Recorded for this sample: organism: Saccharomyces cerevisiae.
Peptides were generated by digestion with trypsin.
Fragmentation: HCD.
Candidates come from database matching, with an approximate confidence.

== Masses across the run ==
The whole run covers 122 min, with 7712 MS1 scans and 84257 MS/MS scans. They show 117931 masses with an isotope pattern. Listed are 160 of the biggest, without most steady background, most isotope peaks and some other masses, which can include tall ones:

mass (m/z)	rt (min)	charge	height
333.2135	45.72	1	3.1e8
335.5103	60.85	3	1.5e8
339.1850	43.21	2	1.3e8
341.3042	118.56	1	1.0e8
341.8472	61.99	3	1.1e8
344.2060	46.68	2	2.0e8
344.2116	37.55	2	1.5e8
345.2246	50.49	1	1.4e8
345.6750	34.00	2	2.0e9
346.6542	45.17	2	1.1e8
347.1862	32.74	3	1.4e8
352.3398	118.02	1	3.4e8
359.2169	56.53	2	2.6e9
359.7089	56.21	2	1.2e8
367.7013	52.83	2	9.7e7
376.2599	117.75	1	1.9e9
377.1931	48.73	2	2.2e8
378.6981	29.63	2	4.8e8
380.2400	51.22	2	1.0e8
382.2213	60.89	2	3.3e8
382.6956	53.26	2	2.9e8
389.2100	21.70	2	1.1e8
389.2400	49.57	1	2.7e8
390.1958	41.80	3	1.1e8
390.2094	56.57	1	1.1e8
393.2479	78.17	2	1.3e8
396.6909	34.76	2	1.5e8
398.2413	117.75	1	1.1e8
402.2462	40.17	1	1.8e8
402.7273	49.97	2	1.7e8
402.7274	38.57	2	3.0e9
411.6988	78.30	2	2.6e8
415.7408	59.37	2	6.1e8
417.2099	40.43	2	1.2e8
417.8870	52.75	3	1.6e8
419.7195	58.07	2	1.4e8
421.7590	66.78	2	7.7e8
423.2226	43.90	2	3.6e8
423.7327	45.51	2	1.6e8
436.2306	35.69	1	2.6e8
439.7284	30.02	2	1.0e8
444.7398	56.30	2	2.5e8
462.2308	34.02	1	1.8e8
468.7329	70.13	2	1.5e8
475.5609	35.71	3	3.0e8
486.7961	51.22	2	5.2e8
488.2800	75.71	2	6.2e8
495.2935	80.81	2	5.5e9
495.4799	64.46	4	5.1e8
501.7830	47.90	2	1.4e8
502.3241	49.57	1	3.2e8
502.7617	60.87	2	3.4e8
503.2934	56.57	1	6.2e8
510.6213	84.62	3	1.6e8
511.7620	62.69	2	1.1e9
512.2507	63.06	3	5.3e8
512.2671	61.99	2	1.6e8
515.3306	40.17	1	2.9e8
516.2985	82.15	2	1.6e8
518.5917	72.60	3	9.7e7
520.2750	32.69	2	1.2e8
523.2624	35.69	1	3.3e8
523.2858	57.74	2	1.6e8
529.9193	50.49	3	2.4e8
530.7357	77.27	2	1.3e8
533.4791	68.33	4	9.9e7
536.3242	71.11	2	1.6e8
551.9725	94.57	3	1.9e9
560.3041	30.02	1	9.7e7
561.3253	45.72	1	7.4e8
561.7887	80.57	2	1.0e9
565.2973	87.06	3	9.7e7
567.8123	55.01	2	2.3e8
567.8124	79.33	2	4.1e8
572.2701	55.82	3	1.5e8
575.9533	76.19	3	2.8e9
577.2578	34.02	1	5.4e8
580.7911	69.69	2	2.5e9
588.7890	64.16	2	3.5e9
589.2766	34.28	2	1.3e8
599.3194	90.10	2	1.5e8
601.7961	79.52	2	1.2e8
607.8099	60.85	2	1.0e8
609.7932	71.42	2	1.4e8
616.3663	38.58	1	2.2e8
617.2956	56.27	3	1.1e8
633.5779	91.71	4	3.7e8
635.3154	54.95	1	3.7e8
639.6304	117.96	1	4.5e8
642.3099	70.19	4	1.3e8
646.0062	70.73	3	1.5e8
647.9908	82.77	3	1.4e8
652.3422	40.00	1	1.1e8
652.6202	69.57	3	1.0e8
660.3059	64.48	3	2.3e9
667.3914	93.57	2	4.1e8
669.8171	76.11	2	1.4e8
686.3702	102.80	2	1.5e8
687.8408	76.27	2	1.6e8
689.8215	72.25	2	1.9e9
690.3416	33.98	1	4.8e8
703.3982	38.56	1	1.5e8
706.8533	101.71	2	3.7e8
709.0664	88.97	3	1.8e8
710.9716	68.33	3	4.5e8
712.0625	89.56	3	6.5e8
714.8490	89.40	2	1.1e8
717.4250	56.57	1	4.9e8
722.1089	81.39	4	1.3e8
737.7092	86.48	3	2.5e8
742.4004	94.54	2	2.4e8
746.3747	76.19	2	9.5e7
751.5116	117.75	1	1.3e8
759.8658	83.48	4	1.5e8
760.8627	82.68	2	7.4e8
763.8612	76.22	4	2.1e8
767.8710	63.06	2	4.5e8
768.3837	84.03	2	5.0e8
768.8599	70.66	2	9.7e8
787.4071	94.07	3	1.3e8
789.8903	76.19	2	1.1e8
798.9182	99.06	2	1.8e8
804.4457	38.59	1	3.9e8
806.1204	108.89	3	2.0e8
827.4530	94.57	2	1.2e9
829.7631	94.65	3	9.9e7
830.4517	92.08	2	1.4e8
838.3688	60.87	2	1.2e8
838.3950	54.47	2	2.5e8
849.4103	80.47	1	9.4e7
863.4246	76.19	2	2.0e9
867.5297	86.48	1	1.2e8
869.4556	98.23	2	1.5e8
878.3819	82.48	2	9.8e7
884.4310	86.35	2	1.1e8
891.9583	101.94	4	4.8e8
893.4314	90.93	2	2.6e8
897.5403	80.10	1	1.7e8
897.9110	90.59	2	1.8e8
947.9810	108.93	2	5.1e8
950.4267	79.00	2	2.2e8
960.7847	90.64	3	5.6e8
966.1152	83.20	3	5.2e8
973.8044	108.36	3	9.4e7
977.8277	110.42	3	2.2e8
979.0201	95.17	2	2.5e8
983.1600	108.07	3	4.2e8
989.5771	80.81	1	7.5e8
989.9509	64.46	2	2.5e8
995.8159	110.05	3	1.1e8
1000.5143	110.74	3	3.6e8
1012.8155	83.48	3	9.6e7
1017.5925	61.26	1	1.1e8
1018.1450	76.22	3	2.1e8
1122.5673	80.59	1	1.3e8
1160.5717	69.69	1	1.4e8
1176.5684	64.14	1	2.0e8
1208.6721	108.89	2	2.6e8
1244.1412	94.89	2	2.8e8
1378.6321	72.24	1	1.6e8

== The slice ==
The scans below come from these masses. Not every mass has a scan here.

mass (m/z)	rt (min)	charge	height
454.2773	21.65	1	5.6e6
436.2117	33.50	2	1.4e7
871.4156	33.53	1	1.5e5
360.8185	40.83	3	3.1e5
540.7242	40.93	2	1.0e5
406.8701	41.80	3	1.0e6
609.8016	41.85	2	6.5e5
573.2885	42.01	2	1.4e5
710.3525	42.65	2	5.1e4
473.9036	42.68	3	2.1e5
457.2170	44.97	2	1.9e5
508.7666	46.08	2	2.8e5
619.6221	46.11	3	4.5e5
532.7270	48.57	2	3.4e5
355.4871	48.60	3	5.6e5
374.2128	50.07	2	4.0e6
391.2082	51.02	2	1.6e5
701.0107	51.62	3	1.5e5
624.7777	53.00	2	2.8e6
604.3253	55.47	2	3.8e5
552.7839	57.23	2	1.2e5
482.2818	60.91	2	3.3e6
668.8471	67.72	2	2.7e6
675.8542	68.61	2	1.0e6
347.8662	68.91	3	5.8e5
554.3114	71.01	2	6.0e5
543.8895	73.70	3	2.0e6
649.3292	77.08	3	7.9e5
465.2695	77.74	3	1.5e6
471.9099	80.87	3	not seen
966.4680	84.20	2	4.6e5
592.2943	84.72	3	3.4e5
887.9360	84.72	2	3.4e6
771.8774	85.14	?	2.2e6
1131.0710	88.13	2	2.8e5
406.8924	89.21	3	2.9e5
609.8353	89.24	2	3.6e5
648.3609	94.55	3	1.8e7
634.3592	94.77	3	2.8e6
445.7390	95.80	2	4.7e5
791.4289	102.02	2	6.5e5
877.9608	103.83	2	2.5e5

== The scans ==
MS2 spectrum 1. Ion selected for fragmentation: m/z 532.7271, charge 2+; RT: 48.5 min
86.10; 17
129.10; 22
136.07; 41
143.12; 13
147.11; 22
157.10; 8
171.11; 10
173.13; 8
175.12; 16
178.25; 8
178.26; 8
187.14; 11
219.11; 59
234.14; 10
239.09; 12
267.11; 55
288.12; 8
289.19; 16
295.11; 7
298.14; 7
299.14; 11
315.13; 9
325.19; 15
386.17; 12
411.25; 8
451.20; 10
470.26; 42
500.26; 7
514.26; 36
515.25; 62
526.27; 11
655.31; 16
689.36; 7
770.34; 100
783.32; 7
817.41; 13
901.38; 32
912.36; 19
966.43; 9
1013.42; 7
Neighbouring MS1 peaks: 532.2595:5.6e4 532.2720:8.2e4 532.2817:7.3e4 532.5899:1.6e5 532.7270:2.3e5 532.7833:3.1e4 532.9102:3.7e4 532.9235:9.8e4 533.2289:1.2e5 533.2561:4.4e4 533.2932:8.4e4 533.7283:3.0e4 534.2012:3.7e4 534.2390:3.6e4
Assigned peaks: 136.07 [imm. Y], 175.12 [y1+], 267.11 [a2+], 295.11 [b2+], 411.25 [y3+], 451.20 [y7++], 526.27 [y4+], 655.31 [y5+], 770.34 [y6+], 901.38 [y7+]
Ranking:
  YMDEDVHR | 99%

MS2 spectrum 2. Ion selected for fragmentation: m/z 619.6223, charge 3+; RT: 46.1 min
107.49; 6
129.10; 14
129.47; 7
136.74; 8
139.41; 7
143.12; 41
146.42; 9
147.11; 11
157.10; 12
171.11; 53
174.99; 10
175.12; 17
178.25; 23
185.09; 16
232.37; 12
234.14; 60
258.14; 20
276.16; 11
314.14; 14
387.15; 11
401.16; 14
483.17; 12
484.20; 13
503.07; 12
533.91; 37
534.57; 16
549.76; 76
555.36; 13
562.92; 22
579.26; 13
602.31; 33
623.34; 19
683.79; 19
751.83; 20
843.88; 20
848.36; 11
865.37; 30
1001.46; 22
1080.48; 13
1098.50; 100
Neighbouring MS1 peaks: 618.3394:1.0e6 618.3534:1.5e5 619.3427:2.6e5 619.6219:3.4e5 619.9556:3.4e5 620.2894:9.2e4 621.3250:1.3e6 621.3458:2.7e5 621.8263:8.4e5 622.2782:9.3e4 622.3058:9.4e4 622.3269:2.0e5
Assigned peaks: 129.10 [y1-H2O+], 143.12 [a2+], 147.11 [y1+], 157.10 [int(SP-CO)], 171.11 [b2+], 185.09 [int(SP)], 234.14 [y2+], 258.14 [b3+], 314.14 [int(PTD)], 533.91 [y15+++], 549.76 [y10++], 562.92 [y16+++], 579.26 [y5+], 751.83 [y14++], 843.88 [y16++], 1001.46 [y9+], 1080.48 [y10-H2O+], 1098.50 [y10+]
Ranking:
  AVSPTDSTPPSTHTEDSK | 90%

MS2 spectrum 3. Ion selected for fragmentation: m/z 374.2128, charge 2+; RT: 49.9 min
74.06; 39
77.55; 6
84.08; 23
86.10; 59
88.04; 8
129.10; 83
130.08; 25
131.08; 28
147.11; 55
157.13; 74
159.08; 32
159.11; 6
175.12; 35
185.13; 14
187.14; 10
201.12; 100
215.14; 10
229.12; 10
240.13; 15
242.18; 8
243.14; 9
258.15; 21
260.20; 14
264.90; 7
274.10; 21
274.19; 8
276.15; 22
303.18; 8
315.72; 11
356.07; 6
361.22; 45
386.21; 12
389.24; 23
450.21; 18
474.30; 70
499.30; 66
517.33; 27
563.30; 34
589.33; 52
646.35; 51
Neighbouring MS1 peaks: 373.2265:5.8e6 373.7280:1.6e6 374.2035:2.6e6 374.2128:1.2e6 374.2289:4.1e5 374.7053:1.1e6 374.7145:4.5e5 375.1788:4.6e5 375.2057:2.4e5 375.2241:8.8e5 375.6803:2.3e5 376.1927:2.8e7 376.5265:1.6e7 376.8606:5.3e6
Assigned peaks: none
Ranking: unknown

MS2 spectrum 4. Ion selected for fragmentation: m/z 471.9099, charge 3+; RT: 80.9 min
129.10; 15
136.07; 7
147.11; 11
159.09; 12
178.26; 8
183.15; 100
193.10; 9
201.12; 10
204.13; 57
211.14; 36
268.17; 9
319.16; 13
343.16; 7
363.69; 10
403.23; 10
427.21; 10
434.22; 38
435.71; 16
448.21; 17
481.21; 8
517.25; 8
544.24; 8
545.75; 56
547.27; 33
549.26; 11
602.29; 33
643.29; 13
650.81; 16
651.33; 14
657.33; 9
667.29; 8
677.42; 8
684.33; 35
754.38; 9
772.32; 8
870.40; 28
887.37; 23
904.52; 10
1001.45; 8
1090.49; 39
Assigned peaks: 129.10 [y1-H2O+], 136.07 [imm. Y], 147.11 [y1+], 159.09 [imm. W], 183.15 [a2+], 204.13 [y2+], 211.14 [b2+], 268.17 [int(PIG)], 319.16 [y3+], 434.22 [y11+++], 435.71 [y7++], 448.21 [y4+], 481.21 [int(HVED)], 517.25 [y8++], 545.75 [y9++], 547.27 [y5+], 602.29 [y10++], 650.81 [y11++], 684.33 [y6+], 870.40 [y7+], 1090.49 [y9+]
Ranking:
  IPIGYWHVEDGK | 99%

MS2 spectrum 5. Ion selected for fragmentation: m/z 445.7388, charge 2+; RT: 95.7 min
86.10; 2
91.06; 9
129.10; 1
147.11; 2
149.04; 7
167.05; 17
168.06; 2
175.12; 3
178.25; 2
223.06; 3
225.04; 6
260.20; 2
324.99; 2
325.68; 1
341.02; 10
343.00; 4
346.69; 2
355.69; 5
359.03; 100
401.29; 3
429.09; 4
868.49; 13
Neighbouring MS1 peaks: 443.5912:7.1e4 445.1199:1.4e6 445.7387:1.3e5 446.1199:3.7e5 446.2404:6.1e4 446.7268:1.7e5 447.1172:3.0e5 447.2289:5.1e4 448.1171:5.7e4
Assigned peaks: none
Ranking: unassigned

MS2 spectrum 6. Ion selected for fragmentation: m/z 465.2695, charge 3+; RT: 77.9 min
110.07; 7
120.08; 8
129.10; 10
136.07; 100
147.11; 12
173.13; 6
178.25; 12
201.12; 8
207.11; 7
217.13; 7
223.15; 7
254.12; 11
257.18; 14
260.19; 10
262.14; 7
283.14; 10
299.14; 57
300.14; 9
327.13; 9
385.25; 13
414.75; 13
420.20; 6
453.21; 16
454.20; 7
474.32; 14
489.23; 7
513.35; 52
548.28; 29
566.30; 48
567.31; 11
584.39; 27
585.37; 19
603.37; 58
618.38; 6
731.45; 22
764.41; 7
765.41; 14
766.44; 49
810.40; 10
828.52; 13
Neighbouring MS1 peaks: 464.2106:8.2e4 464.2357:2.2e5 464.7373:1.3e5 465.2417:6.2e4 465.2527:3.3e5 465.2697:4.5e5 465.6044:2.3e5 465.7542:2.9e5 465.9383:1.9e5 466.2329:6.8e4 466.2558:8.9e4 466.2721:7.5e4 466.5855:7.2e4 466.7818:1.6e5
Assigned peaks: 110.07 [imm. H], 120.08 [imm. F], 129.10 [y1-H2O+], 147.11 [y1+], 223.15 [a2+], 257.18 [y4++], 414.75 [y7++], 453.21 [b4+], 513.35 [y4+], 548.28 [b5-H2O+], 566.30 [b5+], 584.39 [y5+], 731.45 [y6+], 828.52 [y7+]
Ranking:
  HLDSLPFAPLRK | 99%

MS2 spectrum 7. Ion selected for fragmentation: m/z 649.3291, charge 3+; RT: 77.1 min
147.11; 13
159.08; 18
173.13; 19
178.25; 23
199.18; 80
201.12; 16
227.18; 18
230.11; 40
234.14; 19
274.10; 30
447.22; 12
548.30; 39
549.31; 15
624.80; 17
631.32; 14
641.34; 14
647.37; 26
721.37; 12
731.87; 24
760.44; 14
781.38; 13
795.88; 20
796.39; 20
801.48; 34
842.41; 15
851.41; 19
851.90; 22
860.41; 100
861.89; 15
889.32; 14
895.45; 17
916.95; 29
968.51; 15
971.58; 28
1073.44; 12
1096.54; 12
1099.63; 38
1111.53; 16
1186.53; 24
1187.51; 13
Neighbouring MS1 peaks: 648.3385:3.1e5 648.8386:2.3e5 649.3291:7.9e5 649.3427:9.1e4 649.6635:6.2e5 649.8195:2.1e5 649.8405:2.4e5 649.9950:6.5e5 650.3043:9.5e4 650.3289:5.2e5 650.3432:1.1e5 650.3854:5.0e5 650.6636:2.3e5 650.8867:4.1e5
Assigned peaks: 147.11 [y1+], 173.13 [int(LS-CO)], 199.18 [a2+], 201.12 [int(LS)], 227.18 [b2+], 234.14 [y2+], 548.30 [y5+], 647.37 [y6+], 795.88 [y14++], 851.41 [y15-H2O++], 851.90 [y15-NH3++], 860.41 [y15++], 916.95 [y16++], 1186.53 [b10+]
Ranking:
  LIEEERDDDALVSNLSK | 99%

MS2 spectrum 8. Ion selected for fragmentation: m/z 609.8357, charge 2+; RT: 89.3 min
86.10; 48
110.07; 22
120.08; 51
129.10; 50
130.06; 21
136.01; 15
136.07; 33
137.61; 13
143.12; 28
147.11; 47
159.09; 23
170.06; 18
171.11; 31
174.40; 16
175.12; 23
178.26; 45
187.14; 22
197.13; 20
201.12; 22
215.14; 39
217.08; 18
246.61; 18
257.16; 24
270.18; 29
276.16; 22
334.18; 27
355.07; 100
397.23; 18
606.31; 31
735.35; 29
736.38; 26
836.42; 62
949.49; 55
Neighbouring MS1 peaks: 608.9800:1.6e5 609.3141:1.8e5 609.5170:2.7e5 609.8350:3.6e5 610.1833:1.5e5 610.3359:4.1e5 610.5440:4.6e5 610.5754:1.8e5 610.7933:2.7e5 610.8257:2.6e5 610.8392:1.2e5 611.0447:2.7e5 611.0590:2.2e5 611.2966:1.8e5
Assigned peaks: 86.10 [imm. L/I], 110.07 [imm. H], 120.08 [imm. F], 143.12 [a2+], 171.11 [b2+], 175.12 [y1+], 270.18 [b3+], 606.31 [y4+], 735.35 [y5+], 836.42 [y6+], 949.49 [y7+]
Ranking:
  GLVLTEHFFR | 99%

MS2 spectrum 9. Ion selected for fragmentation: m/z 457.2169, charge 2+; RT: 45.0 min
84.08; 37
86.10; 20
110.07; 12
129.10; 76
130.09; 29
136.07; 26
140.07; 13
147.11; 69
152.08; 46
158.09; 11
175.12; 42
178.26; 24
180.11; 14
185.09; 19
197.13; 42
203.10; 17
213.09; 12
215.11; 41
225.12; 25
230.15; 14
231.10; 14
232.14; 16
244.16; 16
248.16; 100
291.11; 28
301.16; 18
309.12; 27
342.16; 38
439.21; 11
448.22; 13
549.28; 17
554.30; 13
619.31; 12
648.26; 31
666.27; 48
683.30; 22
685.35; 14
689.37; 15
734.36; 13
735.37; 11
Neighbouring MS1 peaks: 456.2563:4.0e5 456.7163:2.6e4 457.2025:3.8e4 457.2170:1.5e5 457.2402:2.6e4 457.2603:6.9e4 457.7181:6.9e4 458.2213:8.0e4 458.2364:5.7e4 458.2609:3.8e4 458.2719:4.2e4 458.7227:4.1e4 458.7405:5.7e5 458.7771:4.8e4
Assigned peaks: 84.08 [imm. K-NH3], 86.10 [imm. L/I], 110.07 [imm. H], 129.10 [y1-H2O+], 130.09 [y1-NH3+], 147.11 [y1+], 152.08 [a1+], 230.15 [y2-H2O+], 248.16 [y2+], 291.11 [b2-H2O+], 309.12 [b2+], 448.22 [precursor-H2O++], 648.26 [b5-H2O+], 666.27 [b5+], 734.36 [y6+]
Ranking:
  (ac)-HEEIDTK | 90%

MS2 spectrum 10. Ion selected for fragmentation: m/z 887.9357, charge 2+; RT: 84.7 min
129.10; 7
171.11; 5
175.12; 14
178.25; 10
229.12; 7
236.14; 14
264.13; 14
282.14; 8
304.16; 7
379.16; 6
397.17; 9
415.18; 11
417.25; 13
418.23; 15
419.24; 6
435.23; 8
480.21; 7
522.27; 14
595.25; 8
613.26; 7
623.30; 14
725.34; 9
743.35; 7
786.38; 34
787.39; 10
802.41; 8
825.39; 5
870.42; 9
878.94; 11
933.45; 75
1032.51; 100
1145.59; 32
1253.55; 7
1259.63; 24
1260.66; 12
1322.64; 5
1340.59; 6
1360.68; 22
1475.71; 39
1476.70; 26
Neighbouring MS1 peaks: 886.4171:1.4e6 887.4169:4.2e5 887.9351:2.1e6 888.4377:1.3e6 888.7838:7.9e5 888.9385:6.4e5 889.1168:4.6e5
Assigned peaks: 175.12 [y1+], 282.14 [b2-H2O+], 397.17 [b3-H2O+], 415.18 [b3+], 435.23 [y3+], 522.27 [y4+], 613.26 [b5-NH3+], 623.30 [y5+], 725.34 [b6-H2O+], 743.35 [b6+], 786.38 [y6+], 802.41 [y13++], 825.39 [b7-NH3+], 878.94 [precursor-H2O++], 933.45 [y7+], 1032.51 [y8+], 1145.59 [y9+], 1259.63 [y10+], 1322.64 [b11-H2O+], 1360.68 [y11+], 1475.71 [y12+]
Ranking:
  (ac)-EKDTNIVFYTSPYR | 85%

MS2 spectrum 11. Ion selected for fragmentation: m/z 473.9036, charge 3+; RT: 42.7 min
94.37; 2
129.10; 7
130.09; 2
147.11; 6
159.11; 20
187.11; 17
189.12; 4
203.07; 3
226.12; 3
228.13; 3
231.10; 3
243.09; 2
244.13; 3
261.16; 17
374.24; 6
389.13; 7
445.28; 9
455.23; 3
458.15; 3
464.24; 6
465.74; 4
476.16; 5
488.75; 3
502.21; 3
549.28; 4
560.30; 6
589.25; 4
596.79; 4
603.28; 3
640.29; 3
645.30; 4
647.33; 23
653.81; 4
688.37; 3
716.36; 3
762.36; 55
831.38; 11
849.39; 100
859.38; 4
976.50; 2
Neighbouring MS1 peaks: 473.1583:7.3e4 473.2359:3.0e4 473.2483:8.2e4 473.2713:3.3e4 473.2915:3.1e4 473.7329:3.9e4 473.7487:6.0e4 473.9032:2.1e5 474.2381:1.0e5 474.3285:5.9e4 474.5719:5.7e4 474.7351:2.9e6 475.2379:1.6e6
Assigned peaks: 129.10 [y1-H2O+], 130.09 [y1-NH3+], 147.11 [y1+], 228.13 [b2+], 488.75 [y9++], 596.79 [y11++], 645.30 [y12-NH3++], 653.81 [y12++], 976.50 [y9+]
Ranking:
  LNSESAKEEGVEK | 90%

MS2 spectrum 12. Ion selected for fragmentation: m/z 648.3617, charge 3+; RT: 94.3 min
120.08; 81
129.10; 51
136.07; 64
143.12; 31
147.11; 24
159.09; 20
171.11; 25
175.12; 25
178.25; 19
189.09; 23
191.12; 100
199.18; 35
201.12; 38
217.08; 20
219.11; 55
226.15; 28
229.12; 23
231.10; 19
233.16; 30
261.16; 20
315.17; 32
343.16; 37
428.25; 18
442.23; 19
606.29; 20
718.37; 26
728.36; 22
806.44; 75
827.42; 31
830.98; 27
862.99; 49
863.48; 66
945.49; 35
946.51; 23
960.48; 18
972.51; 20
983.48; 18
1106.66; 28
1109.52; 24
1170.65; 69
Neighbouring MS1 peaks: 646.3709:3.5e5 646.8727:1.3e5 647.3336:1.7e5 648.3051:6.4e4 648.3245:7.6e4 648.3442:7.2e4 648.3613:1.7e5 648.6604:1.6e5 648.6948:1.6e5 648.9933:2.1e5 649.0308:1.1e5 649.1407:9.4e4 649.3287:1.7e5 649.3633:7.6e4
Assigned peaks: 120.08 [imm. F], 129.10 [y1-H2O+], 147.11 [y1+], 191.12 [a2+], 219.11 [b2+], 261.16 [y2+], 343.16 [int(LGGD)], 806.44 [y15++], 830.98 [y16-CH4SO++], 862.99 [y16++], 863.48 [y16++ 13C], 945.49 [y8+], 1106.66 [y10-CH4SO+], 1170.65 [y10+]
Ranking:
  AFLGGDIVPKPVDLM(ox)LNK | 90%

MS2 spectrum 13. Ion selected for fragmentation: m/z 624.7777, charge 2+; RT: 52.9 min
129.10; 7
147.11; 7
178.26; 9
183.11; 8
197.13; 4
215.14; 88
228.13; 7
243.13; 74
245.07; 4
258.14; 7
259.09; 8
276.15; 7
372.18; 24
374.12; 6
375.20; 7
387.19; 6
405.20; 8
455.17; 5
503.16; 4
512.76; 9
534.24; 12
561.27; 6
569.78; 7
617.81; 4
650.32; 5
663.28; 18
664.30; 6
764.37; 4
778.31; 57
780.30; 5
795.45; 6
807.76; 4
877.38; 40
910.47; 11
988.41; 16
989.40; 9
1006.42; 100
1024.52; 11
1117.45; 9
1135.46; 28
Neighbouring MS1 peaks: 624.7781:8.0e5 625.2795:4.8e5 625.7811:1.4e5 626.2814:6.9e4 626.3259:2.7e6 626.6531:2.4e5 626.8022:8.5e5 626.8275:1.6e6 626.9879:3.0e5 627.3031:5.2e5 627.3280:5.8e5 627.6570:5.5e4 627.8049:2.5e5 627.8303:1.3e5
Assigned peaks: 129.10 [y1-H2O+], 147.11 [y1+], 215.14 [a2+], 243.13 [b2+], 245.07 [int(DE)], 258.14 [y2-H2O+], 259.09 [int(EE)], 276.15 [y2+], 372.18 [b3+], 374.12 [int(DEE)], 387.19 [y3-H2O+], 405.20 [y3+], 503.16 [int(DEEE)], 534.24 [y4+], 663.28 [y5+], 778.31 [y6+], 877.38 [y7+], 988.41 [y8-H2O+], 1006.42 [y8+], 1117.45 [y9-H2O+], 1135.46 [y9+]
Ranking:
  LEEVDEEEEK | 99%

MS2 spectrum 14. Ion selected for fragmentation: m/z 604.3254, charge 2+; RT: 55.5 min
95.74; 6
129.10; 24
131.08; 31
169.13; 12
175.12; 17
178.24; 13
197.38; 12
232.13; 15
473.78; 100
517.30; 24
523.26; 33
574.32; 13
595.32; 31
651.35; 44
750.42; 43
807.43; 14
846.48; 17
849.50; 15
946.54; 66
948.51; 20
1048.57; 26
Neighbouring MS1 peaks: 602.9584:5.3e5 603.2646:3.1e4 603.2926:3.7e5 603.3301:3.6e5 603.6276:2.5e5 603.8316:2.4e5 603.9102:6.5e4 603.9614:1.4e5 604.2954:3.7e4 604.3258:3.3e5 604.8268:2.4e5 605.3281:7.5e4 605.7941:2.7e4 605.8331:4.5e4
Assigned peaks: 175.12 [y1+], 473.78 [y8++], 517.30 [y9++], 523.26 [y4+], 595.32 [precursor-H2O++], 651.35 [y5+], 750.42 [y6+], 849.50 [y7+], 946.54 [y8+]
Ranking:
  SSSPVVKSFNR | 99%

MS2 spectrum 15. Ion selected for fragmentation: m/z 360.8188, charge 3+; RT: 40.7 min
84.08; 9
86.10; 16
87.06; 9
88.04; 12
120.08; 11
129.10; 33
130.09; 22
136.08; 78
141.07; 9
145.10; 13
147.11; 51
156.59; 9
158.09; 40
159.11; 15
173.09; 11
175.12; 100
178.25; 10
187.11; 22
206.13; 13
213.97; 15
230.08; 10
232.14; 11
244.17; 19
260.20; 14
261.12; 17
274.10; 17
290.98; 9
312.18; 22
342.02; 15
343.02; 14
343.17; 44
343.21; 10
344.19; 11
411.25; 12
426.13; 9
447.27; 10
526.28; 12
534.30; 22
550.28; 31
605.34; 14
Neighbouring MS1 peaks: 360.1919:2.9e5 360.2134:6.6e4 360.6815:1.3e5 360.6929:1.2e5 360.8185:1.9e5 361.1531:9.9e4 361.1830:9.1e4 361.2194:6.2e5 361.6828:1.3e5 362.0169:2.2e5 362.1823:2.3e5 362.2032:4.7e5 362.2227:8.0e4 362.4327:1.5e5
Against scan 1, the neutral mass is about 15.99 Da heavier. The peaks in common include that scan's y1+, y3+ and y4+.
Assigned peaks: 88.04 [imm. D], 136.08 [imm. Y], 156.59 [y2++], 158.09 [y1-NH3+], 175.12 [y1+], 206.13 [y3++], 312.18 [y2+], 411.25 [y3+], 426.13 [b3+], 526.28 [y4+]
Ranking:
  YM(ox)DEDVHR | 98%

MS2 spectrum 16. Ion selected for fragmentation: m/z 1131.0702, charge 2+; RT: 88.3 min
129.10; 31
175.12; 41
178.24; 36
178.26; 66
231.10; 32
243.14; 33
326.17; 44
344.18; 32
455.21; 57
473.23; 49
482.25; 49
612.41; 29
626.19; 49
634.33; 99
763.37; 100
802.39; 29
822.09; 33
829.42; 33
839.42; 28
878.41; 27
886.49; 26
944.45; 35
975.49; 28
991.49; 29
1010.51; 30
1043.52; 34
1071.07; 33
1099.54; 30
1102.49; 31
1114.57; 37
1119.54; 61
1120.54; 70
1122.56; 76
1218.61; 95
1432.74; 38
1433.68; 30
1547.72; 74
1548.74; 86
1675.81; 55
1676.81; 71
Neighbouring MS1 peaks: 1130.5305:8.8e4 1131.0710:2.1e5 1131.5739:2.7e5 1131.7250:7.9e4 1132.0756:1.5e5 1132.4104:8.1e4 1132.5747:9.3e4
Assigned peaks: 175.12 [y1+], 231.10 [int(TE)], 243.14 [b2+], 326.17 [b3-H2O+], 344.18 [b3+], 455.21 [b4-H2O+], 473.23 [b4+], 634.33 [y5+], 763.37 [y6+], 829.42 [b7+], 878.41 [y7+], 944.45 [b8+], 991.49 [y8+], 1043.52 [b9+], 1119.54 [y9+], 1120.54 [y9+ 13C], 1122.56 [precursor-NH3++], 1218.61 [y10+], 1547.72 [y13+], 1675.81 [y14+], 1676.81 [y14+ 13C]
Ranking:
  ELTEIKDDVVQLDEPQFSR | 99%

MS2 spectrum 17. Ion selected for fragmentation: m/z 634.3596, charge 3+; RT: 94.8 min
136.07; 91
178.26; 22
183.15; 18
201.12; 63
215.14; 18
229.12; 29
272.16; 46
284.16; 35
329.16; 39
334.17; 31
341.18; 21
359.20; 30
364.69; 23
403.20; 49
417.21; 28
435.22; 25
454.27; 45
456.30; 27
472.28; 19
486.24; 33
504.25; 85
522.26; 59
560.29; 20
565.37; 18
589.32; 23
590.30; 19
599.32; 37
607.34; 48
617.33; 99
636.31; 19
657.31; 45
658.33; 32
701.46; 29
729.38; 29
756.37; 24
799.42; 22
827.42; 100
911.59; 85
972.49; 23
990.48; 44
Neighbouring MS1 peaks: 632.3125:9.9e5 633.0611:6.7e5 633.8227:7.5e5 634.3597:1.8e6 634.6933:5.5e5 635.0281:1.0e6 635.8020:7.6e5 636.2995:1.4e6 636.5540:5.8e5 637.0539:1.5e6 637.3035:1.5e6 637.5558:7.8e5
Assigned peaks: 136.07 [imm. Y], 329.16 [b5++], 334.17 [int(VAY)], 456.30 [y8++], 657.31 [b5+], 701.46 [y6+], 756.37 [b6+], 799.42 [a7+], 827.42 [b7+], 911.59 [y8+], 990.48 [b8+]
Ranking:
  RHSEFVAYPIQLLVTK | 90%

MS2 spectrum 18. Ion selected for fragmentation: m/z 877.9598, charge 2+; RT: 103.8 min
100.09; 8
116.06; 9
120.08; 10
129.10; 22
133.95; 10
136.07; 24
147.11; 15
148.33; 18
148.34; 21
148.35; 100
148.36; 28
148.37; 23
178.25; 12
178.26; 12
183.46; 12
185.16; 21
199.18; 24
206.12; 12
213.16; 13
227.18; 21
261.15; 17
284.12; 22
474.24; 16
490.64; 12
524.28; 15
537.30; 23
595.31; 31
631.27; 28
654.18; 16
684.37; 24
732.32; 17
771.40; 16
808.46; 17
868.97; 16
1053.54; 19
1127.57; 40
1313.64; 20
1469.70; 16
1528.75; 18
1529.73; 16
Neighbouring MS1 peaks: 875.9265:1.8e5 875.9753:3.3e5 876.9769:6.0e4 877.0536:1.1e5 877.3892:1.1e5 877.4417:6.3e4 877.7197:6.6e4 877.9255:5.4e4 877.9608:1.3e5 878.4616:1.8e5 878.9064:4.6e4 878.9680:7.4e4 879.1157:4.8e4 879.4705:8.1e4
Assigned peaks: 120.08 [imm. F], 129.10 [y1-H2O+], 136.07 [imm. Y], 147.11 [y1+], 199.18 [a2+], 227.18 [b2+], 261.15 [y2+], 537.30 [y4+], 684.37 [y5+], 1053.54 [b9-H2O+], 1127.57 [y9+], 1313.64 [y10+], 1528.75 [y12+]
Ranking:
  ILSQWSDQIFYLNK | 99%

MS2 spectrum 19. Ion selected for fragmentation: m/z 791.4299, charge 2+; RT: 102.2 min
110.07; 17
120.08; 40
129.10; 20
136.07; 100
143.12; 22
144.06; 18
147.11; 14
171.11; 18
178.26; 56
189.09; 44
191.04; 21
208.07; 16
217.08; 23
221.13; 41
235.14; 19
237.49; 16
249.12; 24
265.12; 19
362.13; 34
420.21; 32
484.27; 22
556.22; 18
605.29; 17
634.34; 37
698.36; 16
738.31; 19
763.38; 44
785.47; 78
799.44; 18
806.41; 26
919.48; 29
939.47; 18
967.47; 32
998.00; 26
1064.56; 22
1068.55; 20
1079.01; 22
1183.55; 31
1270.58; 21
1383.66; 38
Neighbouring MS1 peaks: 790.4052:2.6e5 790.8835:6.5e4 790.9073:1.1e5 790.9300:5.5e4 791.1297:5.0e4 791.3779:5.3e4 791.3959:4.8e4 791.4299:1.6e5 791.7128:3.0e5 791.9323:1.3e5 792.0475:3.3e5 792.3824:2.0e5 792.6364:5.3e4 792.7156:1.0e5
Assigned peaks: none
Ranking: unidentified
Part of the spectrum fits: DTYVQFHVLSDTGFETLTGDK (3+), giving 147.11 [y1+], 217.08 [b2+], 420.21 [y4+], 634.34 [y6+], 763.38 [y7+], 967.47 [y9+], 1183.55 [y11+], 1270.58 [y12+], 1383.66 [y13+]

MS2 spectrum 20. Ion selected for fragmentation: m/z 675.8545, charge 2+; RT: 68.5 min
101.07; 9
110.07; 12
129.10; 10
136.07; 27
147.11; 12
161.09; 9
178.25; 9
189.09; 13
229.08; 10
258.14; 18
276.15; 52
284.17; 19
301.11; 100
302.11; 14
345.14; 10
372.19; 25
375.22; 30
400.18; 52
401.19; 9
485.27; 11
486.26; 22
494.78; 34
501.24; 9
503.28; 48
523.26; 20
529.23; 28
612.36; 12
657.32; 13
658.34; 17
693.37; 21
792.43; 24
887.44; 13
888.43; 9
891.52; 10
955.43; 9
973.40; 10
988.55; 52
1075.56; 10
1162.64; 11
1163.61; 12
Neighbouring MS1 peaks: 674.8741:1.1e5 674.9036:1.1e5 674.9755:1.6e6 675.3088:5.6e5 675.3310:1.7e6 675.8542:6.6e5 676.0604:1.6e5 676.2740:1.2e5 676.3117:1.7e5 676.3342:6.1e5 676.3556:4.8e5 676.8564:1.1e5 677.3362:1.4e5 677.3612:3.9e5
Assigned peaks: 161.09 [a2+], 189.09 [b2+], 345.14 [b4-H2O+], 494.78 [y8++], 523.26 [y4+], 658.34 [b7+], 693.37 [y5+], 792.43 [y6+], 891.52 [y7+], 988.55 [y8+], 1162.64 [y10+]
Ranking:
  TSSSPVVK(ac)SFNR | 90%

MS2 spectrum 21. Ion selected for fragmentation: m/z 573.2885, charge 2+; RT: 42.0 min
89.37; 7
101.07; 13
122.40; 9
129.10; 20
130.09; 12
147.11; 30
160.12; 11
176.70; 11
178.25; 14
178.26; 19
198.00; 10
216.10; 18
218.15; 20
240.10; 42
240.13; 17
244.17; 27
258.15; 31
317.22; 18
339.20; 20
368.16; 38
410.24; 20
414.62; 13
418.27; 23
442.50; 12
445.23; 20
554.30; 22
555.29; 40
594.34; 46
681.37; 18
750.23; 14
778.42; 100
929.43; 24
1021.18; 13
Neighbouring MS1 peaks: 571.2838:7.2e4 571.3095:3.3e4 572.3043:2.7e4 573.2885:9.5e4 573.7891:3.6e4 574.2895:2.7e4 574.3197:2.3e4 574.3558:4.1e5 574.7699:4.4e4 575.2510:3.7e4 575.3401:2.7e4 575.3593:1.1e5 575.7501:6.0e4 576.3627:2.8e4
Assigned peaks: 101.07 [imm. Q], 129.10 [y1-H2O+], 130.09 [y1-NH3+], 147.11 [y1+], 240.10 [b2+], 368.16 [b3+], 445.23 [y8-NH3++], 594.34 [y5+], 681.37 [y6+], 778.42 [y7+]
Ranking:
  (pyro)-QQQPSPHNVK | 99%

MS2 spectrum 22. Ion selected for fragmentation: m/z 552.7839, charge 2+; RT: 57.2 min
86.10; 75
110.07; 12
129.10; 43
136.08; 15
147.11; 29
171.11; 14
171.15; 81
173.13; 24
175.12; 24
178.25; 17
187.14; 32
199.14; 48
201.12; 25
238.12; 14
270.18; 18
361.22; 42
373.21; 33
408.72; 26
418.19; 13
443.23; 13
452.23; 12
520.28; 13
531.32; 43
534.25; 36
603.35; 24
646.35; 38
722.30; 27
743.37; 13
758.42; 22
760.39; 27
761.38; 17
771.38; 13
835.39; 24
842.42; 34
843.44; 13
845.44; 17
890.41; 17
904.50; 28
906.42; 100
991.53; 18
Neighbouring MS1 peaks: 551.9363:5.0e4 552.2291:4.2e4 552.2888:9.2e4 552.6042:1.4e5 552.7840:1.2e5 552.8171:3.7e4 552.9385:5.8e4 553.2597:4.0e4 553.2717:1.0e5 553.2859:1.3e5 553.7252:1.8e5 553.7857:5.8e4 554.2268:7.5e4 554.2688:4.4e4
Assigned peaks: 86.10 [imm. L/I], 129.10 [y1-H2O+], 147.11 [y1+], 171.15 [a2+], 199.14 [b2+], 270.18 [b3+], 373.21 [y3+], 418.19 [y7++], 722.30 [y6+], 771.38 [y7-CH4SO+], 835.39 [y7+], 842.42 [y8-CH4SO+], 906.42 [y8+]
Ranking:
  VVALM(ox)SDPEK | 99%

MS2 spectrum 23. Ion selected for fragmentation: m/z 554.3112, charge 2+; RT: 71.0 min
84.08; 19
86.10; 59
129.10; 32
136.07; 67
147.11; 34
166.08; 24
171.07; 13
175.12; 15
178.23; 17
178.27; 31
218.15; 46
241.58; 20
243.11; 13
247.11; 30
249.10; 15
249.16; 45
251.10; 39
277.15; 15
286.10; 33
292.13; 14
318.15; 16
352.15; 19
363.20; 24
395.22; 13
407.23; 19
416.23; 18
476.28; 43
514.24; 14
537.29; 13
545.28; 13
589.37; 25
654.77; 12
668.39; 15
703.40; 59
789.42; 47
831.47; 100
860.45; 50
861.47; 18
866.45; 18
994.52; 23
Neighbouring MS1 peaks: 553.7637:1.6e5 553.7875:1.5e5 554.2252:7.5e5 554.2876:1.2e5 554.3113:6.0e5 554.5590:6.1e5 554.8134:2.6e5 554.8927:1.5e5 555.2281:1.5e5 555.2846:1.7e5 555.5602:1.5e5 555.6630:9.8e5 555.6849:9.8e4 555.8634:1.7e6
Assigned peaks: 86.10 [imm. L/I], 136.07 [imm. Y], 175.12 [y1+], 249.16 [a2+], 277.15 [b2+], 363.20 [y3+], 407.23 [y7-H2O++], 476.28 [y4+], 589.37 [y5+], 703.40 [y6+], 831.47 [y7+], 994.52 [y8+]
Ranking:
  IYQNIITSR | 99%

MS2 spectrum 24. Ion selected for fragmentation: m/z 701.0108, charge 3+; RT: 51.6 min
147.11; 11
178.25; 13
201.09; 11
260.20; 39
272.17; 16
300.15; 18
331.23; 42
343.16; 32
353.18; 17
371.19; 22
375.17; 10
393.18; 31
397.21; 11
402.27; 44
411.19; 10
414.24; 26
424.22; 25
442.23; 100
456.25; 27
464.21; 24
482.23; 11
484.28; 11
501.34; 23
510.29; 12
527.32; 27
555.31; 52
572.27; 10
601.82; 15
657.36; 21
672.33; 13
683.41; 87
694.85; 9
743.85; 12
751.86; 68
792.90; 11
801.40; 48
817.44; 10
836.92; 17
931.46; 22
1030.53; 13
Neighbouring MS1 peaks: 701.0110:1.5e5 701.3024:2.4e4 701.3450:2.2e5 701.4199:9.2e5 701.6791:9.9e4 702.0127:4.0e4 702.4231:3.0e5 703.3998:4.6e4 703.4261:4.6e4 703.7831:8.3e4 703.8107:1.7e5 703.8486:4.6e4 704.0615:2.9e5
Assigned peaks: 272.17 [y2+], 300.15 [a3+], 343.16 [int(AVN(deam)G)], 371.19 [int(PTTA)], 411.19 [b4-H2O+], 414.24 [int(TSKP)], 482.23 [b5-H2O+], 751.86 [y14++], 801.40 [y15++], 836.92 [y16++], 931.46 [y8+], 1030.53 [y9+]
Ranking:
  EPTTAVN(deam)GTQAVDNNTSKPR | 80%
  EPTTAVNGTQ(deam)AVDNNTSKPR | 10%
The fragments leave the site open.

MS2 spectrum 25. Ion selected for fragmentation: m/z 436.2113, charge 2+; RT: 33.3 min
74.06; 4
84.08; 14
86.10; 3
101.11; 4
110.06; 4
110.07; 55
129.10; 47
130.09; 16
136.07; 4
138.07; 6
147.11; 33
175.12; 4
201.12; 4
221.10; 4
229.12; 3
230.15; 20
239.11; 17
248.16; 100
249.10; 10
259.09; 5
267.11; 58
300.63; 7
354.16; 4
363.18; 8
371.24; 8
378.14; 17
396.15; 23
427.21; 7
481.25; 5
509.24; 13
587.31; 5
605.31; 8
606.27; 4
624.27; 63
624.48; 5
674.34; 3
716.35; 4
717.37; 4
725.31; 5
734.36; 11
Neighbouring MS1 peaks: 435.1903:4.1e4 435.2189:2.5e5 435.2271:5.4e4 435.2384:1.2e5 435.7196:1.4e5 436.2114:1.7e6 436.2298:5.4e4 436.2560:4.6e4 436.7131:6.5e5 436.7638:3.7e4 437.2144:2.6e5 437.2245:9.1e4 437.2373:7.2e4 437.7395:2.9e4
Relative to scan 9, the neutral mass is about 42.01 Da lighter. Recurring here: that scan's y1+, y2+ and y6+. Moved by the same mass: scan 9's b2+ to 267.11, b5+ to 624.27.
Assigned peaks: 74.06 [imm. T], 84.08 [imm. K-NH3], 86.10 [imm. L/I], 101.11 [imm. K], 110.07 [imm. H], 129.10 [y1-H2O+], 130.09 [y1-NH3+], 147.11 [y1+], 230.15 [y2-H2O+], 239.11 [a2+], 248.16 [y2+], 249.10 [b2-H2O+], 259.09 [int(EE)], 267.11 [b2+], 354.16 [b6-H2O++], 363.18 [y3+], 378.14 [b3-H2O+], 396.15 [b3+], 427.21 [precursor-H2O++], 509.24 [b4+], 587.31 [y5-H2O+], 605.31 [y5+], 624.27 [b5+], 716.35 [y6-H2O+], 725.31 [b6+], 734.36 [y6+]
Ranking:
  HEEIDTK | 99%

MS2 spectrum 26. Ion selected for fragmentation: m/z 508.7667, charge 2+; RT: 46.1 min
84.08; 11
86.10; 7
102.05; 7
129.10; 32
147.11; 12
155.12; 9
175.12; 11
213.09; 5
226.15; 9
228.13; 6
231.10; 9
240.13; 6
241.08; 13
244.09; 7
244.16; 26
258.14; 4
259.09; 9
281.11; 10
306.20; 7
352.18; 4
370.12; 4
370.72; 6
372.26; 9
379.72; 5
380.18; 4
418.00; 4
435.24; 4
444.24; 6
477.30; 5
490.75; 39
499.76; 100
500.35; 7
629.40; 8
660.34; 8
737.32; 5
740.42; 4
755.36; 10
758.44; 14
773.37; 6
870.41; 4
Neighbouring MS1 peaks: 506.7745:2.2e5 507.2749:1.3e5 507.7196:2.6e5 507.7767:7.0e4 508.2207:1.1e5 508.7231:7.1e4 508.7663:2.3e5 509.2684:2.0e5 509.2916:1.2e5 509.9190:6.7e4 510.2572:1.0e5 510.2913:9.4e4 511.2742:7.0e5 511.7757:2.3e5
Assigned peaks: 84.08 [imm. K-NH3], 102.05 [a1+], 129.10 [y1-H2O+], 147.11 [y1+], 226.15 [y2-H2O+], 231.10 [a2+], 240.13 [int(EK-H2O)], 241.08 [b2-H2O+], 244.16 [y2+], 258.14 [int(EK)], 259.09 [b2+], 306.20 [y5-H2O++], 370.12 [b3-H2O+], 370.72 [y6-H2O++], 372.26 [y3+], 379.72 [y6++], 435.24 [y7-H2O++], 444.24 [y7++], 499.76 [precursor-H2O++], 500.35 [y4+], 629.40 [y5+], 740.42 [y6-H2O+], 755.36 [b6-H2O+], 758.44 [y6+], 773.37 [b6+], 870.41 [b7+]
Ranking:
  EEEEKKPK | 99%

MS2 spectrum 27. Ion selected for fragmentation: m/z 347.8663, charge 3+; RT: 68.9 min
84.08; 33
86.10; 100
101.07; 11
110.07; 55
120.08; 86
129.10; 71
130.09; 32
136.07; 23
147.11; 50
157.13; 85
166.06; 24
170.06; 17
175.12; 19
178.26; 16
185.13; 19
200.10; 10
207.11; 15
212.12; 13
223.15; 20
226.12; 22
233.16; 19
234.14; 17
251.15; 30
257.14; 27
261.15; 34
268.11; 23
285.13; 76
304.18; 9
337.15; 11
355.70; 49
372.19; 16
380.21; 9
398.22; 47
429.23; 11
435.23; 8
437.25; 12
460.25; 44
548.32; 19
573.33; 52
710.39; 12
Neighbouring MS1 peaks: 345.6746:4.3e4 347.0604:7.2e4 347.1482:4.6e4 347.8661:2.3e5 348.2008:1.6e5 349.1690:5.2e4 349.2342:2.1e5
Assigned peaks: 84.08 [imm. K-NH3], 86.10 [imm. L/I], 101.07 [imm. Q], 110.07 [imm. H], 120.08 [imm. F], 129.10 [y1-H2O+], 130.09 [y1-NH3+], 147.11 [y1+], 157.13 [a2+], 185.13 [b2+], 200.10 [int(AQ)], 223.15 [int(HL-CO)], 251.15 [int(HL)], 257.14 [int(FH-CO)], 261.15 [y2+], 285.13 [int(FH)], 355.70 [y6++], 372.19 [y3-NH3+], 398.22 [int(LFH)], 429.23 [y7++], 460.25 [y4+], 573.33 [y5+], 710.39 [y6+]
Ranking:
  ALFHLAQNK | 99%

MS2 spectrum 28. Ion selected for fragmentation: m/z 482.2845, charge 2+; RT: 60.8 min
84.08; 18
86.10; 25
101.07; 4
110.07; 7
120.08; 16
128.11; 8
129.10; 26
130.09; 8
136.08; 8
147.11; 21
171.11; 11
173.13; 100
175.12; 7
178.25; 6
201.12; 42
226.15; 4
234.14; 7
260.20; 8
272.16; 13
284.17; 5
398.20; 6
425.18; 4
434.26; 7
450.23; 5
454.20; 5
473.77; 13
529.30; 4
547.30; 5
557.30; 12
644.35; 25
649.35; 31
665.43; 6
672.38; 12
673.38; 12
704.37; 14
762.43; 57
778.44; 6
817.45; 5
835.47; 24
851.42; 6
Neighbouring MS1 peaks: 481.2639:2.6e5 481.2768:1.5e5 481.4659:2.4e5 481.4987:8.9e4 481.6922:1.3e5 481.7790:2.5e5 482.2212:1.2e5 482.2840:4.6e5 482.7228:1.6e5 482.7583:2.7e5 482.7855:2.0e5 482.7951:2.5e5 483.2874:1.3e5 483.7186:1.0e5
Assigned peaks: 84.08 [imm. K-NH3], 86.10 [imm. L/I], 120.08 [imm. F], 129.10 [y1-H2O+], 130.09 [y1-NH3+], 147.11 [y1+], 260.20 [y2+], 473.77 [precursor-NH3++], 557.30 [b6+], 704.37 [b7+], 778.44 [y7+], 817.45 [b8+], 835.47 [y8+]
Ranking:
  KGSGNIFIK | 99%

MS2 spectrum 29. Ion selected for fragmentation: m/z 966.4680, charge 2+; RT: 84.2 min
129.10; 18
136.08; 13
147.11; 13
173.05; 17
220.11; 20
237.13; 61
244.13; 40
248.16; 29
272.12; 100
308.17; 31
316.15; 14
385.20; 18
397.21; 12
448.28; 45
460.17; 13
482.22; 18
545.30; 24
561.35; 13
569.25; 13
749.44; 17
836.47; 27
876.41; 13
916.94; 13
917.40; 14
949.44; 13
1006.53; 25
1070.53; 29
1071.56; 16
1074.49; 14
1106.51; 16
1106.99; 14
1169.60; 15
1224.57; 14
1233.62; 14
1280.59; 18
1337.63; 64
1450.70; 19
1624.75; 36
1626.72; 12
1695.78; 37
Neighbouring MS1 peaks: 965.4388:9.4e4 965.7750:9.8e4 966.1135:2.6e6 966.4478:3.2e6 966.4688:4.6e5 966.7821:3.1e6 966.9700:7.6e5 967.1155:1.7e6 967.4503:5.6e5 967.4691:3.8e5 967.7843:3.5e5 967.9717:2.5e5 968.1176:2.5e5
Assigned peaks: 237.13 [b2+], 308.17 [b3+], 482.22 [b4+], 545.30 [y5+], 916.94 [y17++], 1280.59 [y12+], 1337.63 [y13+], 1450.70 [y14+], 1624.75 [y15+], 1626.72 [b16-H2O+], 1695.78 [y16+]
Ranking:
  VHAC[+71.0371]IGGTSFVEDAEGLR | 90%
Probable co-eluting peptide: DGVLDSVTDQDSKDSTYSM(ox)SSTLSLTK (3+), giving 147.11 [y1+], 173.05 [b2+], 248.16 [y2+], 272.12 [b3+], 448.28 [y4+], 561.35 [y5+], 836.47 [y8+], 1070.53 [y10+]

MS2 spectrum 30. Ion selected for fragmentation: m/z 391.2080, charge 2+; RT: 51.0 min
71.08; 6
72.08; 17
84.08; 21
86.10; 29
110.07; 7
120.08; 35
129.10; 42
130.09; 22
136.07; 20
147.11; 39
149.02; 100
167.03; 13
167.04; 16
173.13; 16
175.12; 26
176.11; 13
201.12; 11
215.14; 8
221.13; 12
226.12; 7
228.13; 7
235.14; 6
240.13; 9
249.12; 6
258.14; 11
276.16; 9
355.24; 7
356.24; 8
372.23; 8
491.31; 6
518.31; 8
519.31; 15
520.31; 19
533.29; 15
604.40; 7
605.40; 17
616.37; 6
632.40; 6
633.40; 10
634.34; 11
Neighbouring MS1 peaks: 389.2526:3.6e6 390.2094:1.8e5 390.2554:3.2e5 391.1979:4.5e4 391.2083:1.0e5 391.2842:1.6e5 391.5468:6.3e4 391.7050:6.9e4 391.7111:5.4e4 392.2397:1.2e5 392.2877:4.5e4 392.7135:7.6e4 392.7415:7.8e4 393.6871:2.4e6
Assigned peaks: 72.08 [imm. V], 84.08 [imm. K-NH3], 120.08 [imm. F], 129.10 [y1-H2O+], 130.09 [y1-NH3+], 147.11 [y1+], 221.13 [a2+], 249.12 [b2+], 258.14 [y2-H2O+], 276.16 [y2+], 533.29 [y5+], 634.34 [y6+]
Ranking:
  FTASVEK | 70%

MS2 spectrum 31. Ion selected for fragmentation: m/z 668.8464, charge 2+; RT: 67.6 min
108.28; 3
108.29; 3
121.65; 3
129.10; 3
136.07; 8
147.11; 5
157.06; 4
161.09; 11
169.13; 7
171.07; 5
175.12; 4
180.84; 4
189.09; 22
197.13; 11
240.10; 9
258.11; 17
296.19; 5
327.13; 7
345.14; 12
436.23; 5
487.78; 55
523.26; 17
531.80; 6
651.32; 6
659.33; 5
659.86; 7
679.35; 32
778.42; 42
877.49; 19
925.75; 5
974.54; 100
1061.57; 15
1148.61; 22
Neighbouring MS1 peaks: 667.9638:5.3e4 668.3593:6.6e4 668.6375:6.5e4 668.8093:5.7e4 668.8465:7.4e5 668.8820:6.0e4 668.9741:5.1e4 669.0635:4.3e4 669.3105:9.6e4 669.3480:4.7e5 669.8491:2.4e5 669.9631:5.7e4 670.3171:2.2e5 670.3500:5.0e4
Relative to scan 20, this peptide measures about 14.02 Da lighter. Recurring here: that scan's b2+ and y4+. Shifted by that mass, divided by the ion's charge: scan 20's y5+ to 679.35, y6+ to 778.42, y7+ to 877.49, y8+ to 974.54, y8++ to 487.78.
Assigned peaks: 161.09 [a2+], 169.13 [int(PV-CO)], 171.07 [b2-H2O+], 175.12 [y1+], 189.09 [b2+], 197.13 [int(PV)], 258.11 [b3-H2O+], 345.14 [b4-H2O+], 436.23 [y3+], 487.78 [y8++], 523.26 [y4+], 679.35 [y5+], 778.42 [y6+], 877.49 [y7+], 974.54 [y8+], 1061.57 [y9+], 1148.61 [y10+]
Ranking:
  TSSSPVVK(fo)SFNR | 90%

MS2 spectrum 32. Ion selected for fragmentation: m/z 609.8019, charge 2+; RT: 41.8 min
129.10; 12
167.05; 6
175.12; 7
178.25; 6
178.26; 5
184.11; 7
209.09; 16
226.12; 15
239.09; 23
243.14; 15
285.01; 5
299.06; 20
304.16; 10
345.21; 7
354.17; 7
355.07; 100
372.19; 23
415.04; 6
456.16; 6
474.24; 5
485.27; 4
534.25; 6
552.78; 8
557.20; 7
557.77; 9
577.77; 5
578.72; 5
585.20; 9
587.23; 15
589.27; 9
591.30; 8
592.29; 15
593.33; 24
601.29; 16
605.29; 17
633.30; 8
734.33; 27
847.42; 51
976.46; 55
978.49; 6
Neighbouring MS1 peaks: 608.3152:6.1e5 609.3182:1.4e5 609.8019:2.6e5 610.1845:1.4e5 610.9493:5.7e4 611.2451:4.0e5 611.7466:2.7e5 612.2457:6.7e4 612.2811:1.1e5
Assigned peaks: 175.12 [y1+], 226.12 [b2-NH3+], 243.14 [b2+], 304.16 [y2+], 354.17 [b3-H2O+], 372.19 [b3+], 485.27 [b4+], 534.25 [y4+], 552.78 [y9++], 601.29 [precursor-NH3++], 605.29 [y5+], 734.33 [y6+], 847.42 [y7+], 976.46 [y8+]
Ranking:
  NKEIEATEER | 99%

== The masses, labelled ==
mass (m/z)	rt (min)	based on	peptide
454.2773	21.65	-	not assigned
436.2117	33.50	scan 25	HEEIDTK
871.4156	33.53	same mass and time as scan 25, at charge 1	HEEIDTK
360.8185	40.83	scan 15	YM(ox)DEDVHR
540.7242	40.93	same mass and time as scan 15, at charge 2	YM(ox)DEDVHR
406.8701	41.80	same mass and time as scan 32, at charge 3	NKEIEATEER
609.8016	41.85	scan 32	NKEIEATEER
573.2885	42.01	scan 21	(pyro)-QQQPSPHNVK
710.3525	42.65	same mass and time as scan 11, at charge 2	LNSESAKEEGVEK
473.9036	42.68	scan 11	LNSESAKEEGVEK
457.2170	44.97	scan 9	(ac)-HEEIDTK
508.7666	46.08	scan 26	EEEEKKPK
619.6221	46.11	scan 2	AVSPTDSTPPSTHTEDSK
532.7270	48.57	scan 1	YMDEDVHR
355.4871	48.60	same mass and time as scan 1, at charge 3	YMDEDVHR
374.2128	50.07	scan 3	not assigned
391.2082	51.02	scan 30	FTASVEK (uncertain)
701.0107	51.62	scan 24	EPTTAVN(deam)GTQAVDNNTSKPR (site uncertain)
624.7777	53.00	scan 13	LEEVDEEEEK
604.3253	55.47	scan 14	SSSPVVKSFNR
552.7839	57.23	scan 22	VVALM(ox)SDPEK
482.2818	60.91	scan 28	KGSGNIFIK
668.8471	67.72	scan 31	TSSSPVVK(fo)SFNR
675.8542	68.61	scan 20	TSSSPVVK(ac)SFNR
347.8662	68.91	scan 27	ALFHLAQNK
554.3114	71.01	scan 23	IYQNIITSR
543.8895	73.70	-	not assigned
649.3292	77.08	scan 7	LIEEERDDDALVSNLSK
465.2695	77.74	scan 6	HLDSLPFAPLRK
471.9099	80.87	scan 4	IPIGYWHVEDGK
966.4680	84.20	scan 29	VHAC[+71.0371]IGGTSFVEDAEGLR
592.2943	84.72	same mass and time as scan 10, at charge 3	(ac)-EKDTNIVFYTSPYR
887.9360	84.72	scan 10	(ac)-EKDTNIVFYTSPYR
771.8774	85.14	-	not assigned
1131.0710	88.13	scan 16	ELTEIKDDVVQLDEPQFSR
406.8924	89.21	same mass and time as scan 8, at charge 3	GLVLTEHFFR
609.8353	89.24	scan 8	GLVLTEHFFR
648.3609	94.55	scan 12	AFLGGDIVPKPVDLM(ox)LNK
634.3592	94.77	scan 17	RHSEFVAYPIQLLVTK
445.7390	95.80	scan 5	not assigned
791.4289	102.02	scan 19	not assigned
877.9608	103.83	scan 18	ILSQWSDQIFYLNK